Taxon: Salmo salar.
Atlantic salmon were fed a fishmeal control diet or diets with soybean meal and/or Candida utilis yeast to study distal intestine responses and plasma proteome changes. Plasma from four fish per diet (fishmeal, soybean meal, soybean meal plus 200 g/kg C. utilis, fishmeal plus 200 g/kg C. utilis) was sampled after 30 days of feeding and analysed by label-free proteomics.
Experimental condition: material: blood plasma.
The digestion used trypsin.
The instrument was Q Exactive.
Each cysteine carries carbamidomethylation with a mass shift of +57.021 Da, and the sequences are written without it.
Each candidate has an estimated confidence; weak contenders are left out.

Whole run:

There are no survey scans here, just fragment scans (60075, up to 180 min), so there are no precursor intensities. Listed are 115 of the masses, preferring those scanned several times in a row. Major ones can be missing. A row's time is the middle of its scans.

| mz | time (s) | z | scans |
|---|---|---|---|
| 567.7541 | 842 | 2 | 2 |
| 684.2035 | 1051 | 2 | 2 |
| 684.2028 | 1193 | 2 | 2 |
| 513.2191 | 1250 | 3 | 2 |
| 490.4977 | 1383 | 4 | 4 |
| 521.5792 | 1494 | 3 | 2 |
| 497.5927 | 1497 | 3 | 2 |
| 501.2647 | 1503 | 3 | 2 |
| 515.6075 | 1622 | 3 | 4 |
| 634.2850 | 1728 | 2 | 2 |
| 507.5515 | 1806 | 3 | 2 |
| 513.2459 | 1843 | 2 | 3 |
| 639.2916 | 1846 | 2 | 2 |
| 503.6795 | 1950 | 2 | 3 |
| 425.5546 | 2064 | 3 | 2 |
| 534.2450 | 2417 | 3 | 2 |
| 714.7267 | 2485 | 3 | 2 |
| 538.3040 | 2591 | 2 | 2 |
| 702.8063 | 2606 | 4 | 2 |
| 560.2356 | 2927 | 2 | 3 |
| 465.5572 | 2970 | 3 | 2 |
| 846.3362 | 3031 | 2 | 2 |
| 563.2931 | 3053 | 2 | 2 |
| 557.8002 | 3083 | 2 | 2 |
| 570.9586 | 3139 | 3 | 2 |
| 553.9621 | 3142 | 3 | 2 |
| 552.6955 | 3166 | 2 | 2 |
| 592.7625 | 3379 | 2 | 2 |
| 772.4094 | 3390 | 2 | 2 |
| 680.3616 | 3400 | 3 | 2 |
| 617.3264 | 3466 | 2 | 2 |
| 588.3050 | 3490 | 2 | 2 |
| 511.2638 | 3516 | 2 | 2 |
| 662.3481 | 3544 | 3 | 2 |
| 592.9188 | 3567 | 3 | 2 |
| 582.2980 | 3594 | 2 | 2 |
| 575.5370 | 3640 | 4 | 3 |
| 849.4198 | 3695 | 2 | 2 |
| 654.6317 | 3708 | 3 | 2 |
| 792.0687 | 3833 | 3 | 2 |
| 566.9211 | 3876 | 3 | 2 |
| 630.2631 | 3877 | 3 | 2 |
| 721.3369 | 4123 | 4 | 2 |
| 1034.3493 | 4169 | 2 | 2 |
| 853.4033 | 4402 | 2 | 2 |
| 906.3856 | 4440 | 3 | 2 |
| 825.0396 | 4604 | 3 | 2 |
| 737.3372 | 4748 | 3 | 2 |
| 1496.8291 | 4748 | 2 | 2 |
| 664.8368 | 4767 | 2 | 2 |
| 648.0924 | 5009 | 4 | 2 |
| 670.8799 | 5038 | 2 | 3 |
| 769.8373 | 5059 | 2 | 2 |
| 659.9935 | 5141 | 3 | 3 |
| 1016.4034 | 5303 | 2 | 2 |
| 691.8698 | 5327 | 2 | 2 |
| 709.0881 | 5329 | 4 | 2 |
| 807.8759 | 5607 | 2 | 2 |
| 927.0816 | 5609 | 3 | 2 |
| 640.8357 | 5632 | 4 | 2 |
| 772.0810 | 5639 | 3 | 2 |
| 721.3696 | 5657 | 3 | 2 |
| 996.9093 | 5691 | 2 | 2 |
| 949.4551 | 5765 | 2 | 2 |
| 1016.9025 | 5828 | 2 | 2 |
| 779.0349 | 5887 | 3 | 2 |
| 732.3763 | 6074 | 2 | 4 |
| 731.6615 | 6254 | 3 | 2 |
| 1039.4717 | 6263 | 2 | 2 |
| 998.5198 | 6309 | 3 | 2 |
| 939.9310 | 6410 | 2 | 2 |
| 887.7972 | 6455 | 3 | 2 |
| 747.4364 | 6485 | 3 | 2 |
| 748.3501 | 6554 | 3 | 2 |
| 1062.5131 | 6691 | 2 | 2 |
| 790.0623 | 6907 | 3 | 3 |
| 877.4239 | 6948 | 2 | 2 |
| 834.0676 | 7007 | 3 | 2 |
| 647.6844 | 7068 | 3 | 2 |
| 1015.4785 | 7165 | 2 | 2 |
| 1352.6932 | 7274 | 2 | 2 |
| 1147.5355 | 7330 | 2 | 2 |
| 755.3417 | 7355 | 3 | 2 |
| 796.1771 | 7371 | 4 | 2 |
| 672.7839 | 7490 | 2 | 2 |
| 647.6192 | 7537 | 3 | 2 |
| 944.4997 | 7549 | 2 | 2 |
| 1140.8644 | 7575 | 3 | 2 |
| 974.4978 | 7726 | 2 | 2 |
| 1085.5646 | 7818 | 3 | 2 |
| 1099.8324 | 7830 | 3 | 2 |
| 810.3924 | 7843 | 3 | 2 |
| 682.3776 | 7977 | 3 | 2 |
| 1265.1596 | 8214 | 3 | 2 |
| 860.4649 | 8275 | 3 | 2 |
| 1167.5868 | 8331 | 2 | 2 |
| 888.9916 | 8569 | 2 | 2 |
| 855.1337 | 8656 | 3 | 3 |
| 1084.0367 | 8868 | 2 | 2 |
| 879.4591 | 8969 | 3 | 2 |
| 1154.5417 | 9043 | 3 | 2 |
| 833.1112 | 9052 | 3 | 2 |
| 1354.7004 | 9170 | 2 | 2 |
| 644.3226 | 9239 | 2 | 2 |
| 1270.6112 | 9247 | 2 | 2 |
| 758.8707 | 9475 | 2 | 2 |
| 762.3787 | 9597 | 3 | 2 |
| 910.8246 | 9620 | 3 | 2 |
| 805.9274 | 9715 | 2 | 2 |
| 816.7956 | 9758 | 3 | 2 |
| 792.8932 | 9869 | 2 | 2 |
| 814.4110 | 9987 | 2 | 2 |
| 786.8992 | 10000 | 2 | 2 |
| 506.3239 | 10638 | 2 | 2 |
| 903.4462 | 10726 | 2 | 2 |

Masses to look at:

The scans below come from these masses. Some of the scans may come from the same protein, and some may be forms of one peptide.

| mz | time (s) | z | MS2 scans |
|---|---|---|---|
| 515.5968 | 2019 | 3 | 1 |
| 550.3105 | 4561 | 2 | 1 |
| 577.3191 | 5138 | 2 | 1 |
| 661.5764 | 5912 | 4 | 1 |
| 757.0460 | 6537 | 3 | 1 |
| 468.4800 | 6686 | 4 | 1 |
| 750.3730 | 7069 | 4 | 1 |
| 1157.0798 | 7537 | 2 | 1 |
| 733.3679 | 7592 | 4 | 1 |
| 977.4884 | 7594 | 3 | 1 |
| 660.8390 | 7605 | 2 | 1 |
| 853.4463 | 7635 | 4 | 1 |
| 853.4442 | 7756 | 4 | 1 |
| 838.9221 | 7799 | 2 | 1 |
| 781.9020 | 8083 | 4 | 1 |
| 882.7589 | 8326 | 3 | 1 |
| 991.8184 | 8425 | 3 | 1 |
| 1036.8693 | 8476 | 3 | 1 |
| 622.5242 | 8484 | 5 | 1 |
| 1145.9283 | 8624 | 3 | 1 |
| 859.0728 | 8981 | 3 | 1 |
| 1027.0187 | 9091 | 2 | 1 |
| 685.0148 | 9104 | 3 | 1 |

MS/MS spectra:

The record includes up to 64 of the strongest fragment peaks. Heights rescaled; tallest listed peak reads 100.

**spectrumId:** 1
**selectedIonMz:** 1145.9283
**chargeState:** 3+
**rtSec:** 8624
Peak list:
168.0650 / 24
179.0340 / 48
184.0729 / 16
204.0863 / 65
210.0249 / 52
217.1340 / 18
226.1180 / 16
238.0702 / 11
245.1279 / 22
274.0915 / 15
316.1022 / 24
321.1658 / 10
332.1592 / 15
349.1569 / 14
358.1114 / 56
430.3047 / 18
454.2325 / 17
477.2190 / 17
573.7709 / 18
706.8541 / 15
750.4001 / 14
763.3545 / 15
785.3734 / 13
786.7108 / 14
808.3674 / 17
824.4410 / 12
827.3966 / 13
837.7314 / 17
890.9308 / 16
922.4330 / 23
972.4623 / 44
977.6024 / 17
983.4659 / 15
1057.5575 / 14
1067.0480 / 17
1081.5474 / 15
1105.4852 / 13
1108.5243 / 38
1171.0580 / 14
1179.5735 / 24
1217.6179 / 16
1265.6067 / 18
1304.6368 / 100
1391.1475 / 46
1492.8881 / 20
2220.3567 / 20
Ranked matches:
  [Delta:H(2)C(2)]-FASPQLDHWPVPGGHQYTLEATSYALLALVK (prob. 30%)
  other (prob. 70%)
Peak identities: [(430.3047, "y4+"), (977.6024, "y9+"), (1492.8881, "y14+"), (245.1279, "b2+"), (332.1592, "b3+"), (785.3734, "b7+"), (922.4330, "b8+"), (1108.5243, "b9+"), (1304.6368, "b11+"), (890.9308, "b16++"), (972.4623, "b17++"), (1179.5735, "b21++"), (1057.5575, "y20-H2O++"), (1171.0580, "b21-NH3++"), (217.1340, "a2+"), (454.2325, "internal PQLD"), (477.2190, "internal PGGHQ")]

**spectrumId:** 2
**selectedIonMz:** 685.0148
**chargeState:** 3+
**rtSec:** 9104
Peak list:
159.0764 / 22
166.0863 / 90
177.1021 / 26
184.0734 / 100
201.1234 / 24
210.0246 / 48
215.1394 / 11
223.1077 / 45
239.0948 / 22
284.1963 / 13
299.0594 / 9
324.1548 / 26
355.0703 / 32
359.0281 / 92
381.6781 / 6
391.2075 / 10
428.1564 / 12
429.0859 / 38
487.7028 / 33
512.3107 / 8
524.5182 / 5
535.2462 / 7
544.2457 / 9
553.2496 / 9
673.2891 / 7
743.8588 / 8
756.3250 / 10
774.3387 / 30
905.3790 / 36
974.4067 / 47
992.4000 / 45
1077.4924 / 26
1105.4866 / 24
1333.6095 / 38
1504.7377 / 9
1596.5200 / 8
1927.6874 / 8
Ranked matches:
  NSERDATMSILDIGLLTGF (prob. 99%)
Peak identities: [(166.0863, "y1+"), (223.1077, "y2+"), (324.1548, "y3+"), (673.2891, "b6+"), (774.3387, "b7+"), (905.3790, "b8+"), (992.4000, "b9+"), (1105.4866, "b10+"), (553.2496, "b10++"), (1333.6095, "b12+"), (184.0734, "b2-H2O+"), (756.3250, "b7-H2O+"), (974.4067, "b9-H2O+"), (487.7028, "b9-H2O++"), (544.2457, "b10-H2O++"), (1077.4924, "a10+"), (159.0764, "internal TG"), (201.1234, "internal SI"), (215.1394, "internal LT"), (284.1963, "internal IGL")]

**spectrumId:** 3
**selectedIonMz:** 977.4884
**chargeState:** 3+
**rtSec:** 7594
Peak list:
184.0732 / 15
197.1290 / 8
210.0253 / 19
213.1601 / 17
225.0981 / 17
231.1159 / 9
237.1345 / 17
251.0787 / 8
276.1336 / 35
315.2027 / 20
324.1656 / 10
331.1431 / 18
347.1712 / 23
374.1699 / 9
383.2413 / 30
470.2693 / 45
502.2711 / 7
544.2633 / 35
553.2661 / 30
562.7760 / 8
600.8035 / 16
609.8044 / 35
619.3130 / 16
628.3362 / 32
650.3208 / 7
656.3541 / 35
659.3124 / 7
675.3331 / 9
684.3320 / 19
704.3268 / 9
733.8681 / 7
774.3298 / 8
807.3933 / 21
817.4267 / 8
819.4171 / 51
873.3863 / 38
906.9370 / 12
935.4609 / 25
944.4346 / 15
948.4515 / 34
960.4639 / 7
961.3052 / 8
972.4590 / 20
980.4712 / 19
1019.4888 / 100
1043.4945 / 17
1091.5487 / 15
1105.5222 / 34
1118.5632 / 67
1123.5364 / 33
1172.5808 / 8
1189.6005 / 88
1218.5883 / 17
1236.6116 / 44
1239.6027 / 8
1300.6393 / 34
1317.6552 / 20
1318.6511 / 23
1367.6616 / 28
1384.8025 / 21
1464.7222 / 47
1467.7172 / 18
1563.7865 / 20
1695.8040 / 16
Ranked matches:
  KVGGGYGSTQSTIMVFQAVAEYWSHVK (prob. 99%)
Peak identities: [(383.2413, "y3+"), (470.2693, "y4+"), (656.3541, "y5+"), (819.4171, "y6+"), (948.4515, "y7+"), (1019.4888, "y8+"), (1118.5632, "y9+"), (1189.6005, "y10+"), (1317.6552, "y11+"), (1464.7222, "y12+"), (1563.7865, "y13+"), (619.3130, "b7+"), (807.3933, "b9+"), (935.4609, "b10+"), (1123.5364, "b12+"), (1236.6116, "b13+"), (1367.6616, "b14+"), (684.3320, "b14++"), (733.8681, "b15++"), (906.9370, "b18++"), (1172.5808, "y10-NH3+"), (1300.6393, "y11-NH3+"), (650.3208, "y11-H2O++"), (1105.5222, "b12-H2O+"), (553.2661, "b12-H2O++"), (1218.5883, "b13-H2O+"), (609.8044, "b13-H2O++"), (675.3331, "b14-H2O++"), (225.0981, "internal SH"), (231.1159, "internal MV"), (237.1345, "internal HV"), (276.1336, "internal FQ"), (324.1656, "internal SHV"), (347.1712, "internal FQA"), (1318.6511, "y11+ 13C")]

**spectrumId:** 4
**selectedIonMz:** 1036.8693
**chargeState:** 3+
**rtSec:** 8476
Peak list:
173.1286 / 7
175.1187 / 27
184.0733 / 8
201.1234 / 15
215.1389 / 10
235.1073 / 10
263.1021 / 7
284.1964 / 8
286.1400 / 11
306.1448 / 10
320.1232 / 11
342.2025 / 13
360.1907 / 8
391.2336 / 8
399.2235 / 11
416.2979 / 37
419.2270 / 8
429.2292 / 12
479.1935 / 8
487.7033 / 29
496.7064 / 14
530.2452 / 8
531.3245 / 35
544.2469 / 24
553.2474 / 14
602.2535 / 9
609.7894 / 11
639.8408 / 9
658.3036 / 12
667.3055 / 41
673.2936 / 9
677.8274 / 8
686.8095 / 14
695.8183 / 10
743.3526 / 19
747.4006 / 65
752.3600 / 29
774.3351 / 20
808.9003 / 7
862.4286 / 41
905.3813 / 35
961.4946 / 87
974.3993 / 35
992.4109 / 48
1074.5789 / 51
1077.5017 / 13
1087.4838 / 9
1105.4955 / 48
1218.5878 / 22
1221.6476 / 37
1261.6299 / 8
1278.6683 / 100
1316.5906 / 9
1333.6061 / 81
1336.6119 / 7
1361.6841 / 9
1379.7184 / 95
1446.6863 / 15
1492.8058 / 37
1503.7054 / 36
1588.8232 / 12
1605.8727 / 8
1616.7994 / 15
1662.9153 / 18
Relative to scan 2, this peptide measures about 1055.56 Da heavier. Recurring here: scan 2's b6+, b7+, b8+, b9+, b10+, b10++ and b12+. Shifted by that mass: that scan's y1+ to 1221.6476 (y10+ here), y2+ to 1278.6683 (y11+ here), y3+ to 1379.7184 (y12+ here).
Ranked matches:
  NSERDATMSILDIGLLTGFIVDTDDLKR (prob. 99%)
Peak identities: [(175.1187, "y1+"), (416.2979, "y3+"), (531.3245, "y4+"), (747.4006, "y6+"), (862.4286, "y7+"), (961.4946, "y8+"), (1074.5789, "y9+"), (1221.6476, "y10+"), (1278.6683, "y11+"), (639.8408, "y11++"), (1379.7184, "y12+"), (1492.8058, "y13+"), (1605.8727, "y14+"), (1662.9153, "y15+"), (602.2535, "b5+"), (673.2936, "b6+"), (774.3351, "b7+"), (905.3813, "b8+"), (992.4109, "b9+"), (496.7064, "b9++"), (1105.4955, "b10+"), (553.2474, "b10++"), (1218.5878, "b11+"), (609.7894, "b11++"), (1333.6061, "b12+"), (667.3055, "b12++"), (1446.6863, "b13+"), (1503.7054, "b14+"), (752.3600, "b14++"), (1616.7994, "b15+"), (808.9003, "b15++"), (184.0733, "b2-H2O+"), (974.3993, "b9-H2O+"), (487.7033, "b9-H2O++"), (1087.4838, "b10-H2O+"), (544.2469, "b10-H2O++"), (1316.5906, "b12-NH3+"), (658.3036, "b12-H2O++"), (743.3526, "b14-H2O++"), (1077.5017, "a10+"), (173.1286, "internal SI-CO"), (201.1234, "internal SI"), (215.1389, "internal LT"), (284.1964, "internal IGL"), (286.1400, "internal DIG"), (306.1448, "internal TGF"), (342.2025, "internal ILD"), (399.2235, "internal LDIG"), (419.2270, "internal LTGF")]

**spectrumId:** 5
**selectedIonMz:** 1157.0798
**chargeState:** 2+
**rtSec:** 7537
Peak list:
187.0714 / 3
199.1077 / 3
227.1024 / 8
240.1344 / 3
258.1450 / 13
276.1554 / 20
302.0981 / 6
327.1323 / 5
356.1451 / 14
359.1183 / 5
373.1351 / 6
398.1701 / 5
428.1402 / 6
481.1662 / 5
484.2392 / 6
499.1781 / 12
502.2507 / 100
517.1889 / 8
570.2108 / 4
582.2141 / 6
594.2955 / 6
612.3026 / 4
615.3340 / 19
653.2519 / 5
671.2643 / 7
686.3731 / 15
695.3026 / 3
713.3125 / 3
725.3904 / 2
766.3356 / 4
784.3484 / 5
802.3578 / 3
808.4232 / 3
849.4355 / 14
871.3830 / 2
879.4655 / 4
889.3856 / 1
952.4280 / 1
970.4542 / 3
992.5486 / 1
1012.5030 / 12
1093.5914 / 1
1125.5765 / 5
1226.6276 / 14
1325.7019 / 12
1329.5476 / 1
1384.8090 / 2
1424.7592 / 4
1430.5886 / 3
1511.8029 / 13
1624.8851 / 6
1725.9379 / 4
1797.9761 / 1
Ranked matches:
  ASGN[Deamidated]GEATLSVVTLYYALPEEK (prob. 90%)
Peak identities: [(276.1554, "y2+"), (502.2507, "y4+"), (615.3340, "y5+"), (686.3731, "y6+"), (849.4355, "y7+"), (1012.5030, "y8+"), (1125.5765, "y9+"), (1226.6276, "y10+"), (1325.7019, "y11+"), (1424.7592, "y12+"), (1511.8029, "y13+"), (1624.8851, "y14+"), (1725.9379, "y15+"), (517.1889, "b6+"), (802.3578, "b9+"), (889.3856, "b10+"), (258.1450, "y2-H2O+"), (484.2392, "y4-H2O+"), (499.1781, "b6-H2O+"), (570.2108, "b7-H2O+"), (671.2643, "b8-H2O+"), (784.3484, "b9-H2O+"), (871.3830, "b10-H2O+"), (970.4542, "b11-H2O+"), (187.0714, "internal GE"), (199.1077, "internal PE-CO"), (227.1024, "internal PE"), (302.0981, "internal N[Deamidated]GE"), (327.1323, "internal YY"), (356.1451, "internal PEE"), (359.1183, "internal GN[Deamidated]GE"), (373.1351, "internal N[Deamidated]GEA"), (398.1701, "internal YYA")]

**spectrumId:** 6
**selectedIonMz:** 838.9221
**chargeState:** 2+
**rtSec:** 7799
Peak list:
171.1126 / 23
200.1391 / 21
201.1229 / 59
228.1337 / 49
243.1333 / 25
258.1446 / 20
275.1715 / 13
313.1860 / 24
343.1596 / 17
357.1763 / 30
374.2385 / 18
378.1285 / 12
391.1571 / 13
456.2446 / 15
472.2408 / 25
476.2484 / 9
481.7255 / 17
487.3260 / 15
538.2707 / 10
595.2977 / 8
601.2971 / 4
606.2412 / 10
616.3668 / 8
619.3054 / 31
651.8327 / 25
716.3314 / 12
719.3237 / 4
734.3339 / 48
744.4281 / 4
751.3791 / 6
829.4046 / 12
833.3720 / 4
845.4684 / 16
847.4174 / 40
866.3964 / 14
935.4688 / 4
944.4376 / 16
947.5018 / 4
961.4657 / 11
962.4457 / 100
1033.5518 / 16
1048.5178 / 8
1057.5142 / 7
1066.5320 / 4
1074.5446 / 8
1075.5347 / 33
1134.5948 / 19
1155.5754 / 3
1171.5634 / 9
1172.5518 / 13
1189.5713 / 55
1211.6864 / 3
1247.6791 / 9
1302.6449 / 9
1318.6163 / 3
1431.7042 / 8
Ranked matches:
  DLKDFDLDINLEVAG (prob. 99%)
Peak identities: [(472.2408, "b4+"), (619.3054, "b5+"), (734.3339, "b6+"), (847.4174, "b7+"), (962.4457, "b8+"), (481.7255, "b8++"), (1075.5347, "b9+"), (538.2707, "b9++"), (1189.5713, "b10+"), (595.2977, "b10++"), (1302.6449, "b11+"), (651.8327, "b11++"), (1431.7042, "b12+"), (228.1337, "y3-H2O+"), (357.1763, "y4-H2O+"), (601.2971, "b5-H2O+"), (716.3314, "b6-H2O+"), (829.4046, "b7-H2O+"), (944.4376, "b8-H2O+"), (1057.5142, "b9-H2O+"), (1171.5634, "b10-H2O+"), (1172.5518, "b10-NH3+"), (201.1229, "a2+"), (171.1126, "internal VA"), (243.1333, "internal LE"), (343.1596, "internal DIN"), (378.1285, "internal DFD"), (456.2446, "internal LDIN")]

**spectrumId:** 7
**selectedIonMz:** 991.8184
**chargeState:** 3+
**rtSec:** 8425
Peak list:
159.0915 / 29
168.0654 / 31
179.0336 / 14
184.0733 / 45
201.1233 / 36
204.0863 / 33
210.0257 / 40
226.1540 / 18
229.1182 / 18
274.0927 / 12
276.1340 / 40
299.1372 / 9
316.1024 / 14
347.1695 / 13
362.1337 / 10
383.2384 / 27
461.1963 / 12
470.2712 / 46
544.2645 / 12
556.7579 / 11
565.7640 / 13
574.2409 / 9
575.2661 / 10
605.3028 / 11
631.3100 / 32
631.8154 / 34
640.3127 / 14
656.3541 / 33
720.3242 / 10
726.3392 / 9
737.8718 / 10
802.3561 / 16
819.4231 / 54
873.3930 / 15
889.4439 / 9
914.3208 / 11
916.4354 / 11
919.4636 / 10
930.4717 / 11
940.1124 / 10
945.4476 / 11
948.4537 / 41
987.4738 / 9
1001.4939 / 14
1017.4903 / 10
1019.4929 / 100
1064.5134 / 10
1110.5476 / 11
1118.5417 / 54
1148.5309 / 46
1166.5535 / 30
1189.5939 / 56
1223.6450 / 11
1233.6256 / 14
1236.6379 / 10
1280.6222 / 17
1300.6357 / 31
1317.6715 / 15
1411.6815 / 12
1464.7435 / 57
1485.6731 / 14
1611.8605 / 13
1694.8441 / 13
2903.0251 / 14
Compared with scan 3, the neutral mass is about 42.99 Da heavier. Shared peaks include that scan's y5+, y6+, y7+, y8+, y9+, y10+, y11+ and y12+.
Ranked matches:
  [Carbamyl]-KVGGGYGSTQSTIMVFQAVAEYWSHVK (prob. 85%)
  other (prob. 15%)
Peak identities: [(383.2384, "y3+"), (470.2712, "y4+"), (656.3541, "y5+"), (819.4231, "y6+"), (948.4537, "y7+"), (1019.4929, "y8+"), (1118.5417, "y9+"), (1189.5939, "y10+"), (1317.6715, "y11+"), (1464.7435, "y12+"), (1694.8441, "y14+"), (605.3028, "b6+"), (1166.5535, "b12+"), (640.3127, "b13++"), (1001.4939, "y8-H2O+"), (1300.6357, "y11-NH3+"), (1148.5309, "b12-H2O+"), (575.2661, "b12-NH3++"), (631.3100, "b13-H2O++"), (631.8154, "b13-NH3++"), (919.4636, "b18-H2O++"), (276.1340, "internal FQ"), (347.1695, "internal FQA"), (574.2409, "internal YWSH"), (159.0915, "imm. W")]

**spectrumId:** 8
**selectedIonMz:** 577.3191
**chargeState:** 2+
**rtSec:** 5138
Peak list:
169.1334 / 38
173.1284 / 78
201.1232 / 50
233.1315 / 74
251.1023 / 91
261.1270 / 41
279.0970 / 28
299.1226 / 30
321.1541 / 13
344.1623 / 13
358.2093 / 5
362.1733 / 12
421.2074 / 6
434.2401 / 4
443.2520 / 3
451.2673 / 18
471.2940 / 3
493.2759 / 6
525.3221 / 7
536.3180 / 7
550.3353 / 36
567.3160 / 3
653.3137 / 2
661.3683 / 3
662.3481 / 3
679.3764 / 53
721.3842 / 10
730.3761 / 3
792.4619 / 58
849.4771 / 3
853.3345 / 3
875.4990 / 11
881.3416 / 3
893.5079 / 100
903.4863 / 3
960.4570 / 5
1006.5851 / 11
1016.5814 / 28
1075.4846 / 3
Ranked matches:
  M[Oxidation]LTIEVLYR (prob. 99%)
Peak identities: [(451.2673, "y3+"), (550.3353, "y4+"), (679.3764, "y5+"), (792.4619, "y6+"), (893.5079, "y7+"), (1006.5851, "y8+"), (261.1270, "b2+"), (362.1733, "b3+"), (321.1541, "y2-NH3+"), (434.2401, "y3-NH3+"), (661.3683, "y5-H2O+"), (662.3481, "y5-NH3+"), (875.4990, "y7-H2O+"), (344.1623, "b3-H2O+"), (233.1315, "a2+"), (443.2520, "internal TIEV")]

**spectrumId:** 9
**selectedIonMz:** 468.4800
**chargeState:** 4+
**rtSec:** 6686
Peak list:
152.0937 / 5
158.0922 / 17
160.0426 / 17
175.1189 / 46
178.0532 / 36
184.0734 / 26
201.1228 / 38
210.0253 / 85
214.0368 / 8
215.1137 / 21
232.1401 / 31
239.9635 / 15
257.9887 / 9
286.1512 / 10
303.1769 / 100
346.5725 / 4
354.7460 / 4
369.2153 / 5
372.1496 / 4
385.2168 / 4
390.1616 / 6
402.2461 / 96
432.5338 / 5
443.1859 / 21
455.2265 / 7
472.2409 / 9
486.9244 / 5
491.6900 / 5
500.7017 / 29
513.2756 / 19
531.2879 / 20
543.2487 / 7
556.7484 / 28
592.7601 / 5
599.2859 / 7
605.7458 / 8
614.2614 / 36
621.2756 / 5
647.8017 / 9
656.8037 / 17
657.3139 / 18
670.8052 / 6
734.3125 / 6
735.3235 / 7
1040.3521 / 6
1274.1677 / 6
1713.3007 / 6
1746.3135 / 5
Ranked matches:
  DLKDFDLDINLEVAGR with a potassium ion in place of a proton (+37.956 Da) (unlocalised) (prob. 90%)
Peak identities: [(175.1189, "y1+"), (232.1401, "y2+"), (303.1769, "y3+"), (152.0937, "y3++"), (402.2461, "y4+"), (531.2879, "y5+"), (472.2409, "b4+"), (443.1859, "b7++"), (500.7017, "b8++"), (614.2614, "b10++"), (670.8052, "b11++"), (735.3235, "b12++"), (158.0922, "y1-NH3+"), (215.1137, "y2-NH3+"), (286.1512, "y3-NH3+"), (385.2168, "y4-NH3+"), (513.2756, "y5-H2O+"), (491.6900, "b8-H2O++"), (605.7458, "b10-NH3++"), (201.1228, "a2+")]

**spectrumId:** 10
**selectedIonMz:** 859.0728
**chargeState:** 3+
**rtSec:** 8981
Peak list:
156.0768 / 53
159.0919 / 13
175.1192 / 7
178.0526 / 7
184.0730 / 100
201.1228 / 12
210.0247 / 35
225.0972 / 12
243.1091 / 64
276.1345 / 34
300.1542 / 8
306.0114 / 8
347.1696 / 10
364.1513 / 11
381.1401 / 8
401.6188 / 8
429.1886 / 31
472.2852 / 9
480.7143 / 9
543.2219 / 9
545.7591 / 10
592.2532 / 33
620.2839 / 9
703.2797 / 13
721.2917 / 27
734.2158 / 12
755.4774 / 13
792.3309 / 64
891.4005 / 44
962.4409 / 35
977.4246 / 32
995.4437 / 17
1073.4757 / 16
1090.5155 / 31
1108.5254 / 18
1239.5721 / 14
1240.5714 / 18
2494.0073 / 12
Ranked matches:
  VGGGYGSTQSTIMVFQAVAEYWSH (prob. 99%)
Peak identities: [(156.0768, "y1+"), (243.1091, "y2+"), (429.1886, "y3+"), (592.2532, "y4+"), (721.2917, "y5+"), (792.3309, "y6+"), (891.4005, "y7+"), (962.4409, "y8+"), (545.7591, "y9++"), (995.4437, "b11+"), (1108.5254, "b12+"), (1239.5721, "b13+"), (225.0972, "y2-H2O+"), (703.2797, "y5-H2O+"), (1073.4757, "y9-NH3+"), (977.4246, "b11-H2O+"), (276.1345, "internal FQ"), (300.1542, "internal VAE"), (347.1696, "internal FQA"), (364.1513, "internal AEY"), (159.0919, "imm. W"), (1240.5714, "b13+ 13C")]

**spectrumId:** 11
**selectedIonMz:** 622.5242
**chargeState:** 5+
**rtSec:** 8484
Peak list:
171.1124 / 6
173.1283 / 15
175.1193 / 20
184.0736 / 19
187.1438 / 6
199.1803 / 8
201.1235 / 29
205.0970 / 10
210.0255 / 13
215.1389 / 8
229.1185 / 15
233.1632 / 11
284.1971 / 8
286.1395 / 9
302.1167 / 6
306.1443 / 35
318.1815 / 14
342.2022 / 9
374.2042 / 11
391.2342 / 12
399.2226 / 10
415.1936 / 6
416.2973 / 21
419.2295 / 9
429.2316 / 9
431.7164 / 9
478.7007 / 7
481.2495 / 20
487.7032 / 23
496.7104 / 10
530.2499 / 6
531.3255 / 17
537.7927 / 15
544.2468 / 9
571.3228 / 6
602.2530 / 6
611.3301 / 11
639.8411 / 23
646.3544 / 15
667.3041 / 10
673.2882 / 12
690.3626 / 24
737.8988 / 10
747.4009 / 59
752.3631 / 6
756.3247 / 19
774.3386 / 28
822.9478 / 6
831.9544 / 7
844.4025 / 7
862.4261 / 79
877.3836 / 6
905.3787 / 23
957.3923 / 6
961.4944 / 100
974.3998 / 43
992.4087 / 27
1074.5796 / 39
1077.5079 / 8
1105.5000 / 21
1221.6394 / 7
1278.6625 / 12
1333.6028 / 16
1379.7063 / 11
Same neutral mass as scan 4, in a different charge state and at about the same time. The peaks in common include scan 4's y6+, y7+, y8+, y9+, y10+, y11+, y11++ and y12+.
Ranked matches:
  NSERDATMSILDIGLLTGFIVDTDDLKR (prob. 99%)
Peak identities: [(175.1193, "y1+"), (416.2973, "y3+"), (531.3255, "y4+"), (646.3544, "y5+"), (747.4009, "y6+"), (374.2042, "y6++"), (862.4261, "y7+"), (431.7164, "y7++"), (961.4944, "y8+"), (481.2495, "y8++"), (1074.5796, "y9+"), (537.7927, "y9++"), (1221.6394, "y10+"), (611.3301, "y10++"), (1278.6625, "y11+"), (639.8411, "y11++"), (1379.7063, "y12+"), (690.3626, "y12++"), (831.9544, "y15++"), (602.2530, "b5+"), (673.2882, "b6+"), (774.3386, "b7+"), (905.3787, "b8+"), (992.4087, "b9+"), (496.7104, "b9++"), (1105.5000, "b10+"), (1333.6028, "b12+"), (667.3041, "b12++"), (752.3631, "b14++"), (737.8988, "y13-H2O++"), (822.9478, "y15-H2O++"), (184.0736, "b2-H2O+"), (756.3247, "b7-H2O+"), (974.3998, "b9-H2O+"), (487.7032, "b9-H2O++"), (544.2468, "b10-H2O++"), (877.3836, "a8+"), (171.1124, "internal IG"), (173.1283, "internal SI-CO"), (187.1438, "internal LT-CO"), (201.1235, "internal SI"), (205.0970, "internal GF"), (215.1389, "internal LT"), (229.1185, "internal LD"), (284.1971, "internal IGL"), (286.1395, "internal DIG"), (306.1443, "internal TGF"), (318.1815, "internal GFI"), (342.2022, "internal ILD"), (399.2226, "internal LDIG"), (419.2295, "internal LTGF"), (429.2316, "internal SILD")]

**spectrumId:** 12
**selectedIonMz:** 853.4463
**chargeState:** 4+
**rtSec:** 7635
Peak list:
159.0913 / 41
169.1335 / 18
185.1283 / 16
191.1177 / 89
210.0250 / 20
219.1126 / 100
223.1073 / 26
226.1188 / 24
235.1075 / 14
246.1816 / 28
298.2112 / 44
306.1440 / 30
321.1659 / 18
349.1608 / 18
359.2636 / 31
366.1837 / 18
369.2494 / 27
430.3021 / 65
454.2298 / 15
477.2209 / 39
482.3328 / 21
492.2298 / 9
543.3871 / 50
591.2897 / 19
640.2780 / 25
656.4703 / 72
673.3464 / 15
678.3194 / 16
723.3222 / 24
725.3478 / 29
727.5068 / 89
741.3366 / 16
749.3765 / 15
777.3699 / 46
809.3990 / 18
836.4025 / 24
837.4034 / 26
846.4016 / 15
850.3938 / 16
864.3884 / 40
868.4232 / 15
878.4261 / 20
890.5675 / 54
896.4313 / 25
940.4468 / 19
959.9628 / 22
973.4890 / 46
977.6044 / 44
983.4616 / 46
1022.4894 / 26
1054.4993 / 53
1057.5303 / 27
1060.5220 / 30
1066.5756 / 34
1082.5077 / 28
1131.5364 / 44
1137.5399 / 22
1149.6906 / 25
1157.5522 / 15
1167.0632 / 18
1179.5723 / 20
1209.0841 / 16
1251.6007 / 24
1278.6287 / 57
Ranked matches:
  FASPQLDHWPVPGGHQYTLEATSYALLALVK via the M+1 peak (prob. 80%)
  FASPQLDHWPVPGGHQ[Deamidated]YTLEATSYALLALVK (prob. 5%)
Peak identities, assuming the first: [(246.1816, "y2+"), (359.2636, "y3+"), (430.3021, "y4+"), (543.3871, "y5+"), (656.4703, "y6+"), (727.5068, "y7+"), (890.5675, "y8+"), (977.6044, "y9+"), (1149.6906, "y11+"), (1066.5756, "y20++"), (219.1126, "b2+"), (306.1440, "b3+"), (896.4313, "b8+"), (1082.5077, "b9+"), (1179.5723, "b10+"), (1278.6287, "b11+"), (878.4261, "b8-H2O+"), (1057.5303, "b19-H2O++"), (1157.5522, "b21-H2O++"), (1251.6007, "b23-H2O++"), (191.1177, "a2+"), (185.1283, "internal AL"), (226.1188, "internal PQ"), (235.1075, "internal YA"), (298.2112, "internal ALL"), (349.1608, "internal PGGH"), (369.2494, "internal ALLA"), (454.2298, "internal PQLD"), (477.2209, "internal PGGHQ"), (591.2897, "internal PQLDH"), (777.3699, "internal PQLDHW"), (159.0913, "imm. W")]

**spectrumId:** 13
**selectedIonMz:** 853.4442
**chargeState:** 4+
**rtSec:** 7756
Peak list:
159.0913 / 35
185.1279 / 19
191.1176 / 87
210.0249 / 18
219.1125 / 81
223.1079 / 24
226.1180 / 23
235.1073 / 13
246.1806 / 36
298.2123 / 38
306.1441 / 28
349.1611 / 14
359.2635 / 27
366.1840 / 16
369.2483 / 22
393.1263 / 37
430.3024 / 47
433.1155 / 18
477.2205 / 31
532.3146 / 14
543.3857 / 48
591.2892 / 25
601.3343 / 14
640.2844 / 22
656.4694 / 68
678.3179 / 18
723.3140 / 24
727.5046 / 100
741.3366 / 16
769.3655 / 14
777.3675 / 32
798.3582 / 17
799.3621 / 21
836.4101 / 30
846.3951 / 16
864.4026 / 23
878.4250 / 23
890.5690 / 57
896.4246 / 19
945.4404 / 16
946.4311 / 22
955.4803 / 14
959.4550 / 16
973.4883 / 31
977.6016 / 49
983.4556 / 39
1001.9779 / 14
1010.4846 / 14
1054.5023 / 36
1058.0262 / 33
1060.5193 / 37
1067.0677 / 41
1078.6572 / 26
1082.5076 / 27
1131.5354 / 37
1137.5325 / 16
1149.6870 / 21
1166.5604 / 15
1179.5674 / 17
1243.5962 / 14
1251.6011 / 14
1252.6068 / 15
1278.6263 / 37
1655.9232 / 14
Ranked matches:
  FASPQLDHWPVPGGHQYTLEATSYALLALVK via the M+1 peak (prob. 55%)
  FASPQLDHWPVPGGHQ[Deamidated]YTLEATSYALLALVK (prob. 30%)
  other (prob. 15%)
Peak identities, assuming the first: [(246.1806, "y2+"), (359.2635, "y3+"), (430.3024, "y4+"), (543.3857, "y5+"), (656.4694, "y6+"), (727.5046, "y7+"), (890.5690, "y8+"), (977.6016, "y9+"), (1078.6572, "y10+"), (1149.6870, "y11+"), (1655.9232, "y15+"), (219.1125, "b2+"), (306.1441, "b3+"), (896.4246, "b8+"), (1082.5076, "b9+"), (1179.5674, "b10+"), (1278.6263, "b11+"), (959.4550, "b17++"), (1166.5604, "b21++"), (1251.6011, "b23-H2O++"), (191.1176, "a2+"), (1054.5023, "a9+"), (185.1279, "internal AL"), (226.1180, "internal PQ"), (235.1073, "internal YA"), (298.2123, "internal ALL"), (349.1611, "internal PGGH"), (369.2483, "internal ALLA"), (477.2205, "internal PGGHQ"), (591.2892, "internal PQLDH"), (640.2844, "internal PGGHQY"), (777.3675, "internal PQLDHW"), (159.0913, "imm. W")]

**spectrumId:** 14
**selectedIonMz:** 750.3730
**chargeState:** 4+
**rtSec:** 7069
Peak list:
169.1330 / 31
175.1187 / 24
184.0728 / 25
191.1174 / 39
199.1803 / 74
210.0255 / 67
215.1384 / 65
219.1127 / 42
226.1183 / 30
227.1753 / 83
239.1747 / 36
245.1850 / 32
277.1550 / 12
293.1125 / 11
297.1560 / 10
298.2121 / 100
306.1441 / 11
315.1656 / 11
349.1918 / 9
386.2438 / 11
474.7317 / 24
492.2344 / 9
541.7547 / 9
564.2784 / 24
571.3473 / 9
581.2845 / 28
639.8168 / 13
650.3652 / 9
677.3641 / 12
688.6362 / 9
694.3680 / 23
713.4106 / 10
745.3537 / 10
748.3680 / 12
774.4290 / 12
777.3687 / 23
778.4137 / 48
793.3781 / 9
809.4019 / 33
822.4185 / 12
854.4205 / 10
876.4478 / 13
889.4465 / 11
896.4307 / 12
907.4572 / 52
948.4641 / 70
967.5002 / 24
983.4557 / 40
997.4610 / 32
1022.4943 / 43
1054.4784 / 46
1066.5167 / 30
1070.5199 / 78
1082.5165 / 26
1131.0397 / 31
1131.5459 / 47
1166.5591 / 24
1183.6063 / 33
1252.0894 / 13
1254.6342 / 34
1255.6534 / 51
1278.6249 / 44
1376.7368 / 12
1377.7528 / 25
Ranked matches:
  FASPQLDHWPVPGGHQYTLEATSYALL (prob. 90%)
Peak identities: [(245.1850, "y2+"), (219.1127, "b2+"), (306.1441, "b3+"), (896.4307, "b8+"), (541.7547, "b9++"), (1278.6249, "b11+"), (639.8168, "b11++"), (1066.5167, "b19++"), (1131.0397, "b20++"), (1166.5591, "b21++"), (227.1753, "y2-H2O+"), (298.2121, "y3-H2O+"), (1252.0894, "b23-NH3++"), (191.1174, "a2+"), (1131.5459, "b20++ 13C")]

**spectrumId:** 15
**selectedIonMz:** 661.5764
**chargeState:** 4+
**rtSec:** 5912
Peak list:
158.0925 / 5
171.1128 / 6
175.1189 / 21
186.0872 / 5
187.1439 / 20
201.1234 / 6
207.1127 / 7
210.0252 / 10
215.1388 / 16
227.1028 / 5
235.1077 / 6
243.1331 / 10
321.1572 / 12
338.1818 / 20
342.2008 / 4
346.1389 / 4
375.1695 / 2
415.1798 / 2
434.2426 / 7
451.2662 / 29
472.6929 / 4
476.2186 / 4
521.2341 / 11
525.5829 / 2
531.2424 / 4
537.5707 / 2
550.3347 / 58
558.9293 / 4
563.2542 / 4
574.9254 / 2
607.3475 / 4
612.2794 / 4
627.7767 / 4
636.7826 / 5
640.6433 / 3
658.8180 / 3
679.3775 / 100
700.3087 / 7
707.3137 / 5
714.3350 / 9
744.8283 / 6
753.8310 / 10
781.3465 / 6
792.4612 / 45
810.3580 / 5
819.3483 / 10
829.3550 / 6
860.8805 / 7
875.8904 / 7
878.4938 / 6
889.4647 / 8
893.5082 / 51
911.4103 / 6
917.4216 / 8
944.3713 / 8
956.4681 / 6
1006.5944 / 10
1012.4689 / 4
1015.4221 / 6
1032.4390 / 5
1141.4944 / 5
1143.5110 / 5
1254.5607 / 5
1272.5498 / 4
Against scan 8, this peptide measures about 1489.65 Da heavier. The peaks in common include scan 8's y3+, y4+, y5+, y6+, y7+ and y8+.
Ranked matches:
  MDKTSHEDAKESFMLTIEVLYR (prob. 99%)
Peak identities: [(175.1189, "y1+"), (338.1818, "y2+"), (451.2662, "y3+"), (550.3347, "y4+"), (679.3775, "y5+"), (792.4612, "y6+"), (893.5082, "y7+"), (1006.5944, "y8+"), (375.1695, "b3+"), (476.2186, "b4+"), (563.2542, "b5+"), (700.3087, "b6+"), (829.3550, "b7+"), (415.1798, "b7++"), (944.3713, "b8+"), (472.6929, "b8++"), (1015.4221, "b9+"), (1143.5110, "b10+"), (1272.5498, "b11+"), (636.7826, "b11++"), (753.8310, "b13++"), (819.3483, "b14++"), (875.8904, "b15++"), (158.0925, "y1-NH3+"), (321.1572, "y2-NH3+"), (434.2426, "y3-NH3+"), (627.7767, "b11-H2O++"), (744.8283, "b13-H2O++"), (187.1439, "internal LT-CO"), (207.1127, "internal SF-CO"), (215.1388, "internal LT"), (235.1077, "internal SF"), (243.1331, "internal IE"), (342.2008, "internal IEV")]

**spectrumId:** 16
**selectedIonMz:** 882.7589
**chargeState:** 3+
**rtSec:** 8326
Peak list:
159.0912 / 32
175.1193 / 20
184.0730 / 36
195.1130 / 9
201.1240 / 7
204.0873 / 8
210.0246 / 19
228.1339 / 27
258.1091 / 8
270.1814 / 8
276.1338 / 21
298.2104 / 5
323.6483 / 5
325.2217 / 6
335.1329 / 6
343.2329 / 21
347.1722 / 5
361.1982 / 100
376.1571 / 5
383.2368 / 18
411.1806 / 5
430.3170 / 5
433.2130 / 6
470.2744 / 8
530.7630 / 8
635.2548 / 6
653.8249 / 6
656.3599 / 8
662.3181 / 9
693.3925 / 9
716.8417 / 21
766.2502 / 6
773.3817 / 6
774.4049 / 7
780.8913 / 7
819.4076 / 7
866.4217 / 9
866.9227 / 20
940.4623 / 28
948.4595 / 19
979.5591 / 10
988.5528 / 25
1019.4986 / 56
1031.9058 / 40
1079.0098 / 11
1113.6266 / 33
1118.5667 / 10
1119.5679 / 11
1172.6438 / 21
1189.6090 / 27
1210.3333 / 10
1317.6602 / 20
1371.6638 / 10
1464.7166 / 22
Compared with scan 3, this peptide measures about 284.19 Da lighter. Recurring here: scan 3's y5+, y6+, y7+, y8+, y9+, y10+, y11+ and y12+. Shifted by that mass: that scan's b7+ to 335.1329 (b4+ here).
Ranked matches:
  GGYGSTQSTIMVFQAVAEYWSHVK (prob. 90%)
Peak identities: [(383.2368, "y3+"), (470.2744, "y4+"), (656.3599, "y5+"), (819.4076, "y6+"), (948.4595, "y7+"), (1019.4986, "y8+"), (1118.5667, "y9+"), (1189.6090, "y10+"), (1317.6602, "y11+"), (1464.7166, "y12+"), (335.1329, "b4+"), (773.3817, "y13-H2O++"), (347.1722, "internal FQA"), (411.1806, "internal WSH"), (433.2130, "internal STIM"), (159.0912, "imm. W"), (1119.5679, "y9+ 13C")]

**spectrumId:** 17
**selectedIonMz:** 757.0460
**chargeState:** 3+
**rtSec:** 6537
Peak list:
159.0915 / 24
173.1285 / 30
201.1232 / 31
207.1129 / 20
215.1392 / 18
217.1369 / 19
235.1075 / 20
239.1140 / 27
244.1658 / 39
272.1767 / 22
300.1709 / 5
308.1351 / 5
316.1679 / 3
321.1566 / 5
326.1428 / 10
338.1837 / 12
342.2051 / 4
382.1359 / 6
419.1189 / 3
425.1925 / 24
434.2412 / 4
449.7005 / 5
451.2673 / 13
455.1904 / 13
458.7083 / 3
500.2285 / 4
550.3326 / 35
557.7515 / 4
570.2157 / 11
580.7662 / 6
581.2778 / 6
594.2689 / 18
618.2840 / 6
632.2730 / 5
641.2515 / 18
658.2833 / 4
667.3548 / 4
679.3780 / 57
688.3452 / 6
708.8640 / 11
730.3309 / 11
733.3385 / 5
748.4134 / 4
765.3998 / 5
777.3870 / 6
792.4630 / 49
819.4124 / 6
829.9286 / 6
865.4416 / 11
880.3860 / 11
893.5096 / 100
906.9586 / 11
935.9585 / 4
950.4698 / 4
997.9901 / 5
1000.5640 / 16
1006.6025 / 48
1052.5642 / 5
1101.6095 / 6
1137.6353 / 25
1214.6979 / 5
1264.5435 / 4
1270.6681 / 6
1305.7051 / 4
Relative to scan 15, the neutral mass is about 374.16 Da lighter. Shared peaks include that scan's y2+, y3+, y4+, y5+, y6+, y7+ and y8+. Moved by the same mass, divided by the ion's charge: scan 15's b6+ to 326.1428 (b3+ here), b7+ to 455.1904 (b4+ here), b8+ to 570.2157 (b5+ here), b9+ to 641.2515 (b6+ here), b11++ to 449.7005 (b8++ here).
Ranked matches:
  TSHEDAKESFMLTIEVLYR (prob. 99%)
Peak identities: [(338.1837, "y2+"), (451.2673, "y3+"), (550.3326, "y4+"), (679.3780, "y5+"), (792.4630, "y6+"), (893.5096, "y7+"), (1006.6025, "y8+"), (1137.6353, "y9+"), (326.1428, "b3+"), (455.1904, "b4+"), (570.2157, "b5+"), (641.2515, "b6+"), (449.7005, "b8++"), (632.2730, "b11++"), (321.1566, "y2-NH3+"), (434.2412, "y3-NH3+"), (308.1351, "b3-H2O+"), (880.3860, "b8-H2O+"), (557.7515, "b10-H2O++"), (730.3309, "b13-H2O++"), (207.1129, "internal SF-CO"), (215.1392, "internal LT"), (235.1075, "internal SF"), (342.2051, "internal IEV"), (382.1359, "internal HED")]

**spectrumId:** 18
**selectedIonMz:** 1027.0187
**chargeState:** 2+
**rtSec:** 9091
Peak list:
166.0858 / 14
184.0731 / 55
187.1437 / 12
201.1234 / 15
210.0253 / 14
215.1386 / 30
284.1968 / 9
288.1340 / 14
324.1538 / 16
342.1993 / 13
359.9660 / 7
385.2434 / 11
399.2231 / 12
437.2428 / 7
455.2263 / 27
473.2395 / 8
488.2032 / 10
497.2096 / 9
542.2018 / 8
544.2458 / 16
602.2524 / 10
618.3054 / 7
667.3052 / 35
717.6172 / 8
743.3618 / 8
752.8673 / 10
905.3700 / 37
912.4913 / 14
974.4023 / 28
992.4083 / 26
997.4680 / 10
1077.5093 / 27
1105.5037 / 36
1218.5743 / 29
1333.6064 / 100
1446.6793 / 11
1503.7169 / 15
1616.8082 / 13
The same neutral mass as scan 2, in a different charge state and at about the same time. The peaks in common include scan 2's b8+, b9+, b10+, b12+, y1+ and y3+.
Ranked matches:
  NSERDATMSILDIGLLTGF (prob. 99%)
Peak identities: [(166.0858, "y1+"), (324.1538, "y3+"), (437.2428, "y4+"), (602.2524, "b5+"), (905.3700, "b8+"), (992.4083, "b9+"), (1105.5037, "b10+"), (1218.5743, "b11+"), (1333.6064, "b12+"), (667.3052, "b12++"), (1446.6793, "b13+"), (1503.7169, "b14+"), (1616.8082, "b15+"), (184.0731, "b2-H2O+"), (974.4023, "b9-H2O+"), (488.2032, "b9-NH3++"), (544.2458, "b10-H2O++"), (743.3618, "b14-H2O++"), (187.1437, "internal LT-CO"), (201.1234, "internal SI"), (215.1386, "internal LT"), (284.1968, "internal IGL"), (342.1993, "internal ILD"), (385.2434, "internal GLLT"), (399.2231, "internal LDIG")]

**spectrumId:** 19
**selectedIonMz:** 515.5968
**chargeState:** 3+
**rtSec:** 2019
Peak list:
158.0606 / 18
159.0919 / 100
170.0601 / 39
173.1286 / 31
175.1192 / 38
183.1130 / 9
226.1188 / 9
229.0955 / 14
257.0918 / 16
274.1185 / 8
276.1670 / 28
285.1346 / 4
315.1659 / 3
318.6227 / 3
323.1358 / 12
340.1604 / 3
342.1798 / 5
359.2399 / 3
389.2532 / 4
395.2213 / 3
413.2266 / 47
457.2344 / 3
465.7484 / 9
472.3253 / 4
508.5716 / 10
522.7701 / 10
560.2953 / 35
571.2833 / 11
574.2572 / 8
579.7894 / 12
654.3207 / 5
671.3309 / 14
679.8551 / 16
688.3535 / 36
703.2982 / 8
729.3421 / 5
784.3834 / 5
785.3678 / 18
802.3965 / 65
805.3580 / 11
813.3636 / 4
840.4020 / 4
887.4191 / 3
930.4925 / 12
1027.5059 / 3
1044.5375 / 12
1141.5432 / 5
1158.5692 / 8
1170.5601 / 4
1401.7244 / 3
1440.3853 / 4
Ranked matches:
  WSINNKNQFHTR (prob. 99%)
Peak identities: [(175.1192, "y1+"), (276.1670, "y2+"), (413.2266, "y3+"), (560.2953, "y4+"), (688.3535, "y5+"), (802.3965, "y6+"), (930.4925, "y7+"), (465.7484, "y7++"), (1044.5375, "y8+"), (522.7701, "y8++"), (1158.5692, "y9+"), (579.7894, "y9++"), (679.8551, "y11++"), (274.1185, "b2+"), (671.3309, "y5-NH3+"), (784.3834, "y6-H2O+"), (785.3678, "y6-NH3+"), (457.2344, "y7-NH3++"), (1027.5059, "y8-NH3+"), (1141.5432, "y9-NH3+"), (571.2833, "y9-NH3++"), (840.4020, "b7-NH3+"), (229.0955, "internal NN"), (285.1346, "internal FH"), (315.1659, "internal SIN"), (342.1798, "internal INN"), (159.0919, "imm. W")]

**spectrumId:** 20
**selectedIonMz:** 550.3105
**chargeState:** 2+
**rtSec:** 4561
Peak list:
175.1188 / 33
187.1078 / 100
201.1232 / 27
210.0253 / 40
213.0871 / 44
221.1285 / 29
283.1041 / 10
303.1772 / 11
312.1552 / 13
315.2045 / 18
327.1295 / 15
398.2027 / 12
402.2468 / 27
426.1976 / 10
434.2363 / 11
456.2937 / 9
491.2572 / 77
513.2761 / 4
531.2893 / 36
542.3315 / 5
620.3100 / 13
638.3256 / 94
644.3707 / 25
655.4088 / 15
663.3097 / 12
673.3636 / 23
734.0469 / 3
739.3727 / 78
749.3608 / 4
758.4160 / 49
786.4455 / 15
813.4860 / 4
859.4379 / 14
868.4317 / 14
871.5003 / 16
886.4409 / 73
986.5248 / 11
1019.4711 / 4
Against scan 9, this peptide measures about 771.28 Da lighter. The peaks in common include that scan's y1+, y3+, y4+ and y5+.
Ranked matches:
  LDINLEVAGR (prob. 99%)
Peak identities: [(175.1188, "y1+"), (303.1772, "y3+"), (402.2468, "y4+"), (531.2893, "y5+"), (644.3707, "y6+"), (758.4160, "y7+"), (871.5003, "y8+"), (986.5248, "y9+"), (513.2761, "y5-H2O+"), (201.1232, "a2+")]

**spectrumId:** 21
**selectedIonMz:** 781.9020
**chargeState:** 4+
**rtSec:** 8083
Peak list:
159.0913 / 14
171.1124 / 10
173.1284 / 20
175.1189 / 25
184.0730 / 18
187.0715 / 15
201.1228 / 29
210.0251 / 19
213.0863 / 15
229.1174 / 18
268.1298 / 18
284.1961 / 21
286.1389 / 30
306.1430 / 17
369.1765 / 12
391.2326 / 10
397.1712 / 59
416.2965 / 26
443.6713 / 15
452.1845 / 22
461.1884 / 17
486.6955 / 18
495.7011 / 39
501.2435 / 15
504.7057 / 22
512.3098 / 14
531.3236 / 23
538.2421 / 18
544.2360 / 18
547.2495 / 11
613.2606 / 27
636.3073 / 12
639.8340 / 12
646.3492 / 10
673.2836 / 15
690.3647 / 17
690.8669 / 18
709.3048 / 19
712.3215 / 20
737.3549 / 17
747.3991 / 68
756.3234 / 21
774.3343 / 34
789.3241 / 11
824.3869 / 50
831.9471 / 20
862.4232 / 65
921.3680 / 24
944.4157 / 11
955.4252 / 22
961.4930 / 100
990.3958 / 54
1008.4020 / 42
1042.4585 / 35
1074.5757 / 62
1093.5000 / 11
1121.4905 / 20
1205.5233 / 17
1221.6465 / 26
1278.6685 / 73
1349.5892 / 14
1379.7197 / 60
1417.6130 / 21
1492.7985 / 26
Compared with scan 4, the neutral mass is about 15.99 Da heavier. The peaks in common include scan 4's y7+, y8+, y9+, y10+, y11+, y11++, y12+ and y13+. Shifted by that mass, divided by the ion's charge: scan 4's b8+ to 921.3680, b9+ to 1008.4020, b9++ to 504.7057, b10+ to 1121.4905, b12+ to 1349.5892.
Ranked matches:
  NSERDATM[Oxidation]SILDIGLLTGFIVDTDDLKR (prob. 99%)
Peak identities: [(175.1189, "y1+"), (416.2965, "y3+"), (531.3236, "y4+"), (646.3492, "y5+"), (747.3991, "y6+"), (862.4232, "y7+"), (961.4930, "y8+"), (1074.5757, "y9+"), (1221.6465, "y10+"), (1278.6685, "y11+"), (639.8340, "y11++"), (1379.7197, "y12+"), (690.3647, "y12++"), (1492.7985, "y13+"), (831.9471, "y15++"), (673.2836, "b6+"), (774.3343, "b7+"), (921.3680, "b8+"), (461.1884, "b8++"), (1008.4020, "b9+"), (504.7057, "b9++"), (1121.4905, "b10+"), (1349.5892, "b12+"), (184.0730, "b2-H2O+"), (756.3234, "b7-H2O+"), (452.1845, "b8-H2O++"), (990.3958, "b9-H2O+"), (495.7011, "b9-H2O++"), (171.1124, "internal IG"), (173.1284, "internal SI-CO"), (187.0715, "internal DA"), (201.1228, "internal SI"), (229.1174, "internal LD"), (284.1961, "internal IGL"), (286.1389, "internal DIG"), (306.1430, "internal TGF"), (690.8669, "y12++ 13C")]

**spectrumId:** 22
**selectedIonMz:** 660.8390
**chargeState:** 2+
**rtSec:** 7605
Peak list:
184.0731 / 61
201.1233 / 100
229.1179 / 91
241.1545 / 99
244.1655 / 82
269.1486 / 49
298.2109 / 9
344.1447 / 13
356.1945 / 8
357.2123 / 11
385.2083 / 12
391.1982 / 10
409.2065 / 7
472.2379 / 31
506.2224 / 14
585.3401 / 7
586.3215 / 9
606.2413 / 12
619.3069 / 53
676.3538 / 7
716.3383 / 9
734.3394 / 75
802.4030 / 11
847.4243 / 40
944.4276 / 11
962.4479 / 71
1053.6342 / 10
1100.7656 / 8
Compared with scan 6, the neutral mass is about 356.17 Da lighter. Shared peaks include that scan's b4+, b5+, b6+, b7+ and b8+.
Ranked matches:
  DLKDFDLDINL (prob. 99%)
Peak identities: [(229.1179, "b2+"), (357.2123, "b3+"), (472.2379, "b4+"), (619.3069, "b5+"), (734.3394, "b6+"), (847.4243, "b7+"), (962.4479, "b8+"), (944.4276, "b8-H2O+"), (201.1233, "a2+"), (344.1447, "internal DLD"), (391.1982, "internal KDF"), (506.2224, "internal KDFD")]

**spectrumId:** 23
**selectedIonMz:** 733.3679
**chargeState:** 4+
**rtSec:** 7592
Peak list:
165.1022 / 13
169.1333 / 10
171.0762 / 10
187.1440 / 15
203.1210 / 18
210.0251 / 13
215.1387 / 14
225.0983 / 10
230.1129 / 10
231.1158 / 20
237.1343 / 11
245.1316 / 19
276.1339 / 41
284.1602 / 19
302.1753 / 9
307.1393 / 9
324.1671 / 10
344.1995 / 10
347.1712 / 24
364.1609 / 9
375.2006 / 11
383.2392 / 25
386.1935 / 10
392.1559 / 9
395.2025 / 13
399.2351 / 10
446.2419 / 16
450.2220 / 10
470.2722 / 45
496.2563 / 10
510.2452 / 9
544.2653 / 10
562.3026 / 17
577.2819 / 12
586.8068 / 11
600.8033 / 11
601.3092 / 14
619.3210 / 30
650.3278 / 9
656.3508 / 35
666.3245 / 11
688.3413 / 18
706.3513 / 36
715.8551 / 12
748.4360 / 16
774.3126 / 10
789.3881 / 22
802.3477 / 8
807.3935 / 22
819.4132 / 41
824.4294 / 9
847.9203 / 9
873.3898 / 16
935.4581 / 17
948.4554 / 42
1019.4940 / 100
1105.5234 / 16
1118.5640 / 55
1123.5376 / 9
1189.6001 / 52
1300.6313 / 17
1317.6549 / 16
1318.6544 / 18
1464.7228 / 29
The same neutral mass as scan 3, in a different charge state and at about the same time. The peaks in common include scan 3's y5+, y6+, y7+, y8+, y9+, y10+, y11+ and y12+.
Ranked matches:
  KVGGGYGSTQSTIMVFQAVAEYWSHVK (prob. 99%)
Peak identities: [(383.2392, "y3+"), (470.2722, "y4+"), (656.3508, "y5+"), (819.4132, "y6+"), (948.4554, "y7+"), (1019.4940, "y8+"), (510.2452, "y8++"), (1118.5640, "y9+"), (1189.6001, "y10+"), (1317.6549, "y11+"), (1464.7228, "y12+"), (847.9203, "y14++"), (399.2351, "b5+"), (562.3026, "b6+"), (619.3210, "b7+"), (706.3513, "b8+"), (807.3935, "b9+"), (935.4581, "b10+"), (1123.5376, "b12+"), (1300.6313, "y11-NH3+"), (650.3278, "y11-H2O++"), (601.3092, "b7-H2O+"), (688.3413, "b8-H2O+"), (789.3881, "b9-H2O+"), (1105.5234, "b12-H2O+"), (187.1440, "internal TI-CO"), (203.1210, "internal MV-CO"), (215.1387, "internal TI"), (225.0983, "internal SH"), (230.1129, "internal TQ"), (231.1158, "internal MV"), (237.1343, "internal HV"), (245.1316, "internal IM"), (276.1339, "internal FQ"), (324.1671, "internal SHV"), (344.1995, "internal IMV"), (347.1712, "internal FQA"), (375.2006, "internal VFQ"), (446.2419, "internal VFQA"), (1318.6544, "y11+ 13C")]

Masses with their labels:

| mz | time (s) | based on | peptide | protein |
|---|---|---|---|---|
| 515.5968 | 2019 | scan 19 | WSINNKNQFHTR | Complement C3 (A0A1S3QRL5) |
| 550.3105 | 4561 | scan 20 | LDINLEVAGR | Complement C3 (A0A1S3QRL5) |
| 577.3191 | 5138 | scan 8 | M[Oxidation]LTIEVLYR | Complement C3 (A0A1S3QRL5) |
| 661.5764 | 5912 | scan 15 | MDKTSHEDAKESFMLTIEVLYR | Complement C3 (A0A1S3QRL5) |
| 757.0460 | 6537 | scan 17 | TSHEDAKESFMLTIEVLYR | Complement C3 (A0A1S3QRL5) |
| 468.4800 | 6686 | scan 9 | DLKDFDLDINLEVAGR, carrying a potassium ion in place of a proton (+37.956 Da) at an undetermined site | Complement C3 (A0A1S3QRL5) |
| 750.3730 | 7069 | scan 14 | FASPQLDHWPVPGGHQYTLEATSYALL | Complement C3 (A0A1S3QRL5) |
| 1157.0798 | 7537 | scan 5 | ASGN[Deamidated]GEATLSVVTLYYALPEEK | Complement C3 (A0A1S3QRL5) |
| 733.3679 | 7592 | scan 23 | KVGGGYGSTQSTIMVFQAVAEYWSHVK | Complement C3 (A0A1S3QRL5) |
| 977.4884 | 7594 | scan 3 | KVGGGYGSTQSTIMVFQAVAEYWSHVK | Complement C3 (A0A1S3QRL5) |
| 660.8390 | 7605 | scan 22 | DLKDFDLDINL | Complement C3 (A0A1S3QRL5) |
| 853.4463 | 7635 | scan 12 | FASPQLDHWPVPGGHQYTLEATSYALLALVK via the M+1 peak (uncertain) | Complement C3 (A0A1S3QRL5) |
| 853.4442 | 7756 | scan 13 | FASPQLDHWPVPGGHQYTLEATSYALLALVK via the M+1 peak (uncertain) | Complement C3 (A0A1S3QRL5) |
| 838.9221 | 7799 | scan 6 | DLKDFDLDINLEVAG | Complement C3 (A0A1S3QRL5) |
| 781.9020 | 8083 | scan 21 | NSERDATM[Oxidation]SILDIGLLTGFIVDTDDLKR | Complement C3 (A0A1S3QRL5) |
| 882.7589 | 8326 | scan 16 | GGYGSTQSTIMVFQAVAEYWSHVK | Complement C3 (A0A1S3QRL5) |
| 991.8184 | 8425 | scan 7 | [Carbamyl]-KVGGGYGSTQSTIMVFQAVAEYWSHVK | Complement C3 (A0A1S3QRL5) |
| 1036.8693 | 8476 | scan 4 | NSERDATMSILDIGLLTGFIVDTDDLKR | Complement C3 (A0A1S3QRL5) |
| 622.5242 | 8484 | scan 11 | NSERDATMSILDIGLLTGFIVDTDDLKR | Complement C3 (A0A1S3QRL5) |
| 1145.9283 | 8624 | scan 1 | [Delta:H(2)C(2)]-FASPQLDHWPVPGGHQYTLEATSYALLALVK (only a guess) | Complement C3 (A0A1S3QRL5), if the peptide is right |
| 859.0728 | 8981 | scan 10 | VGGGYGSTQSTIMVFQAVAEYWSH | Complement C3 (A0A1S3QRL5) |
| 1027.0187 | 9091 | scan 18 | NSERDATMSILDIGLLTGF | Complement C3 (A0A1S3QRL5) |
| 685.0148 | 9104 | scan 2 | NSERDATMSILDIGLLTGF | Complement C3 (A0A1S3QRL5) |

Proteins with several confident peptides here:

- Scans 2, 3, 4, 5, 6, 7, 8, 9, 10, 11, 12, 13, 14, 15, 16, 17, 18, 19, 20, 21, 22 and 23: 16 peptides of Complement C3 (LOC106595495, A0A1S3QRL5). These scans cover residues 1211-1241, 1260-1302, 1308-1319, 1334-1355 and 1371-1420 of its 1664 residues. Scan 1 may belong here too.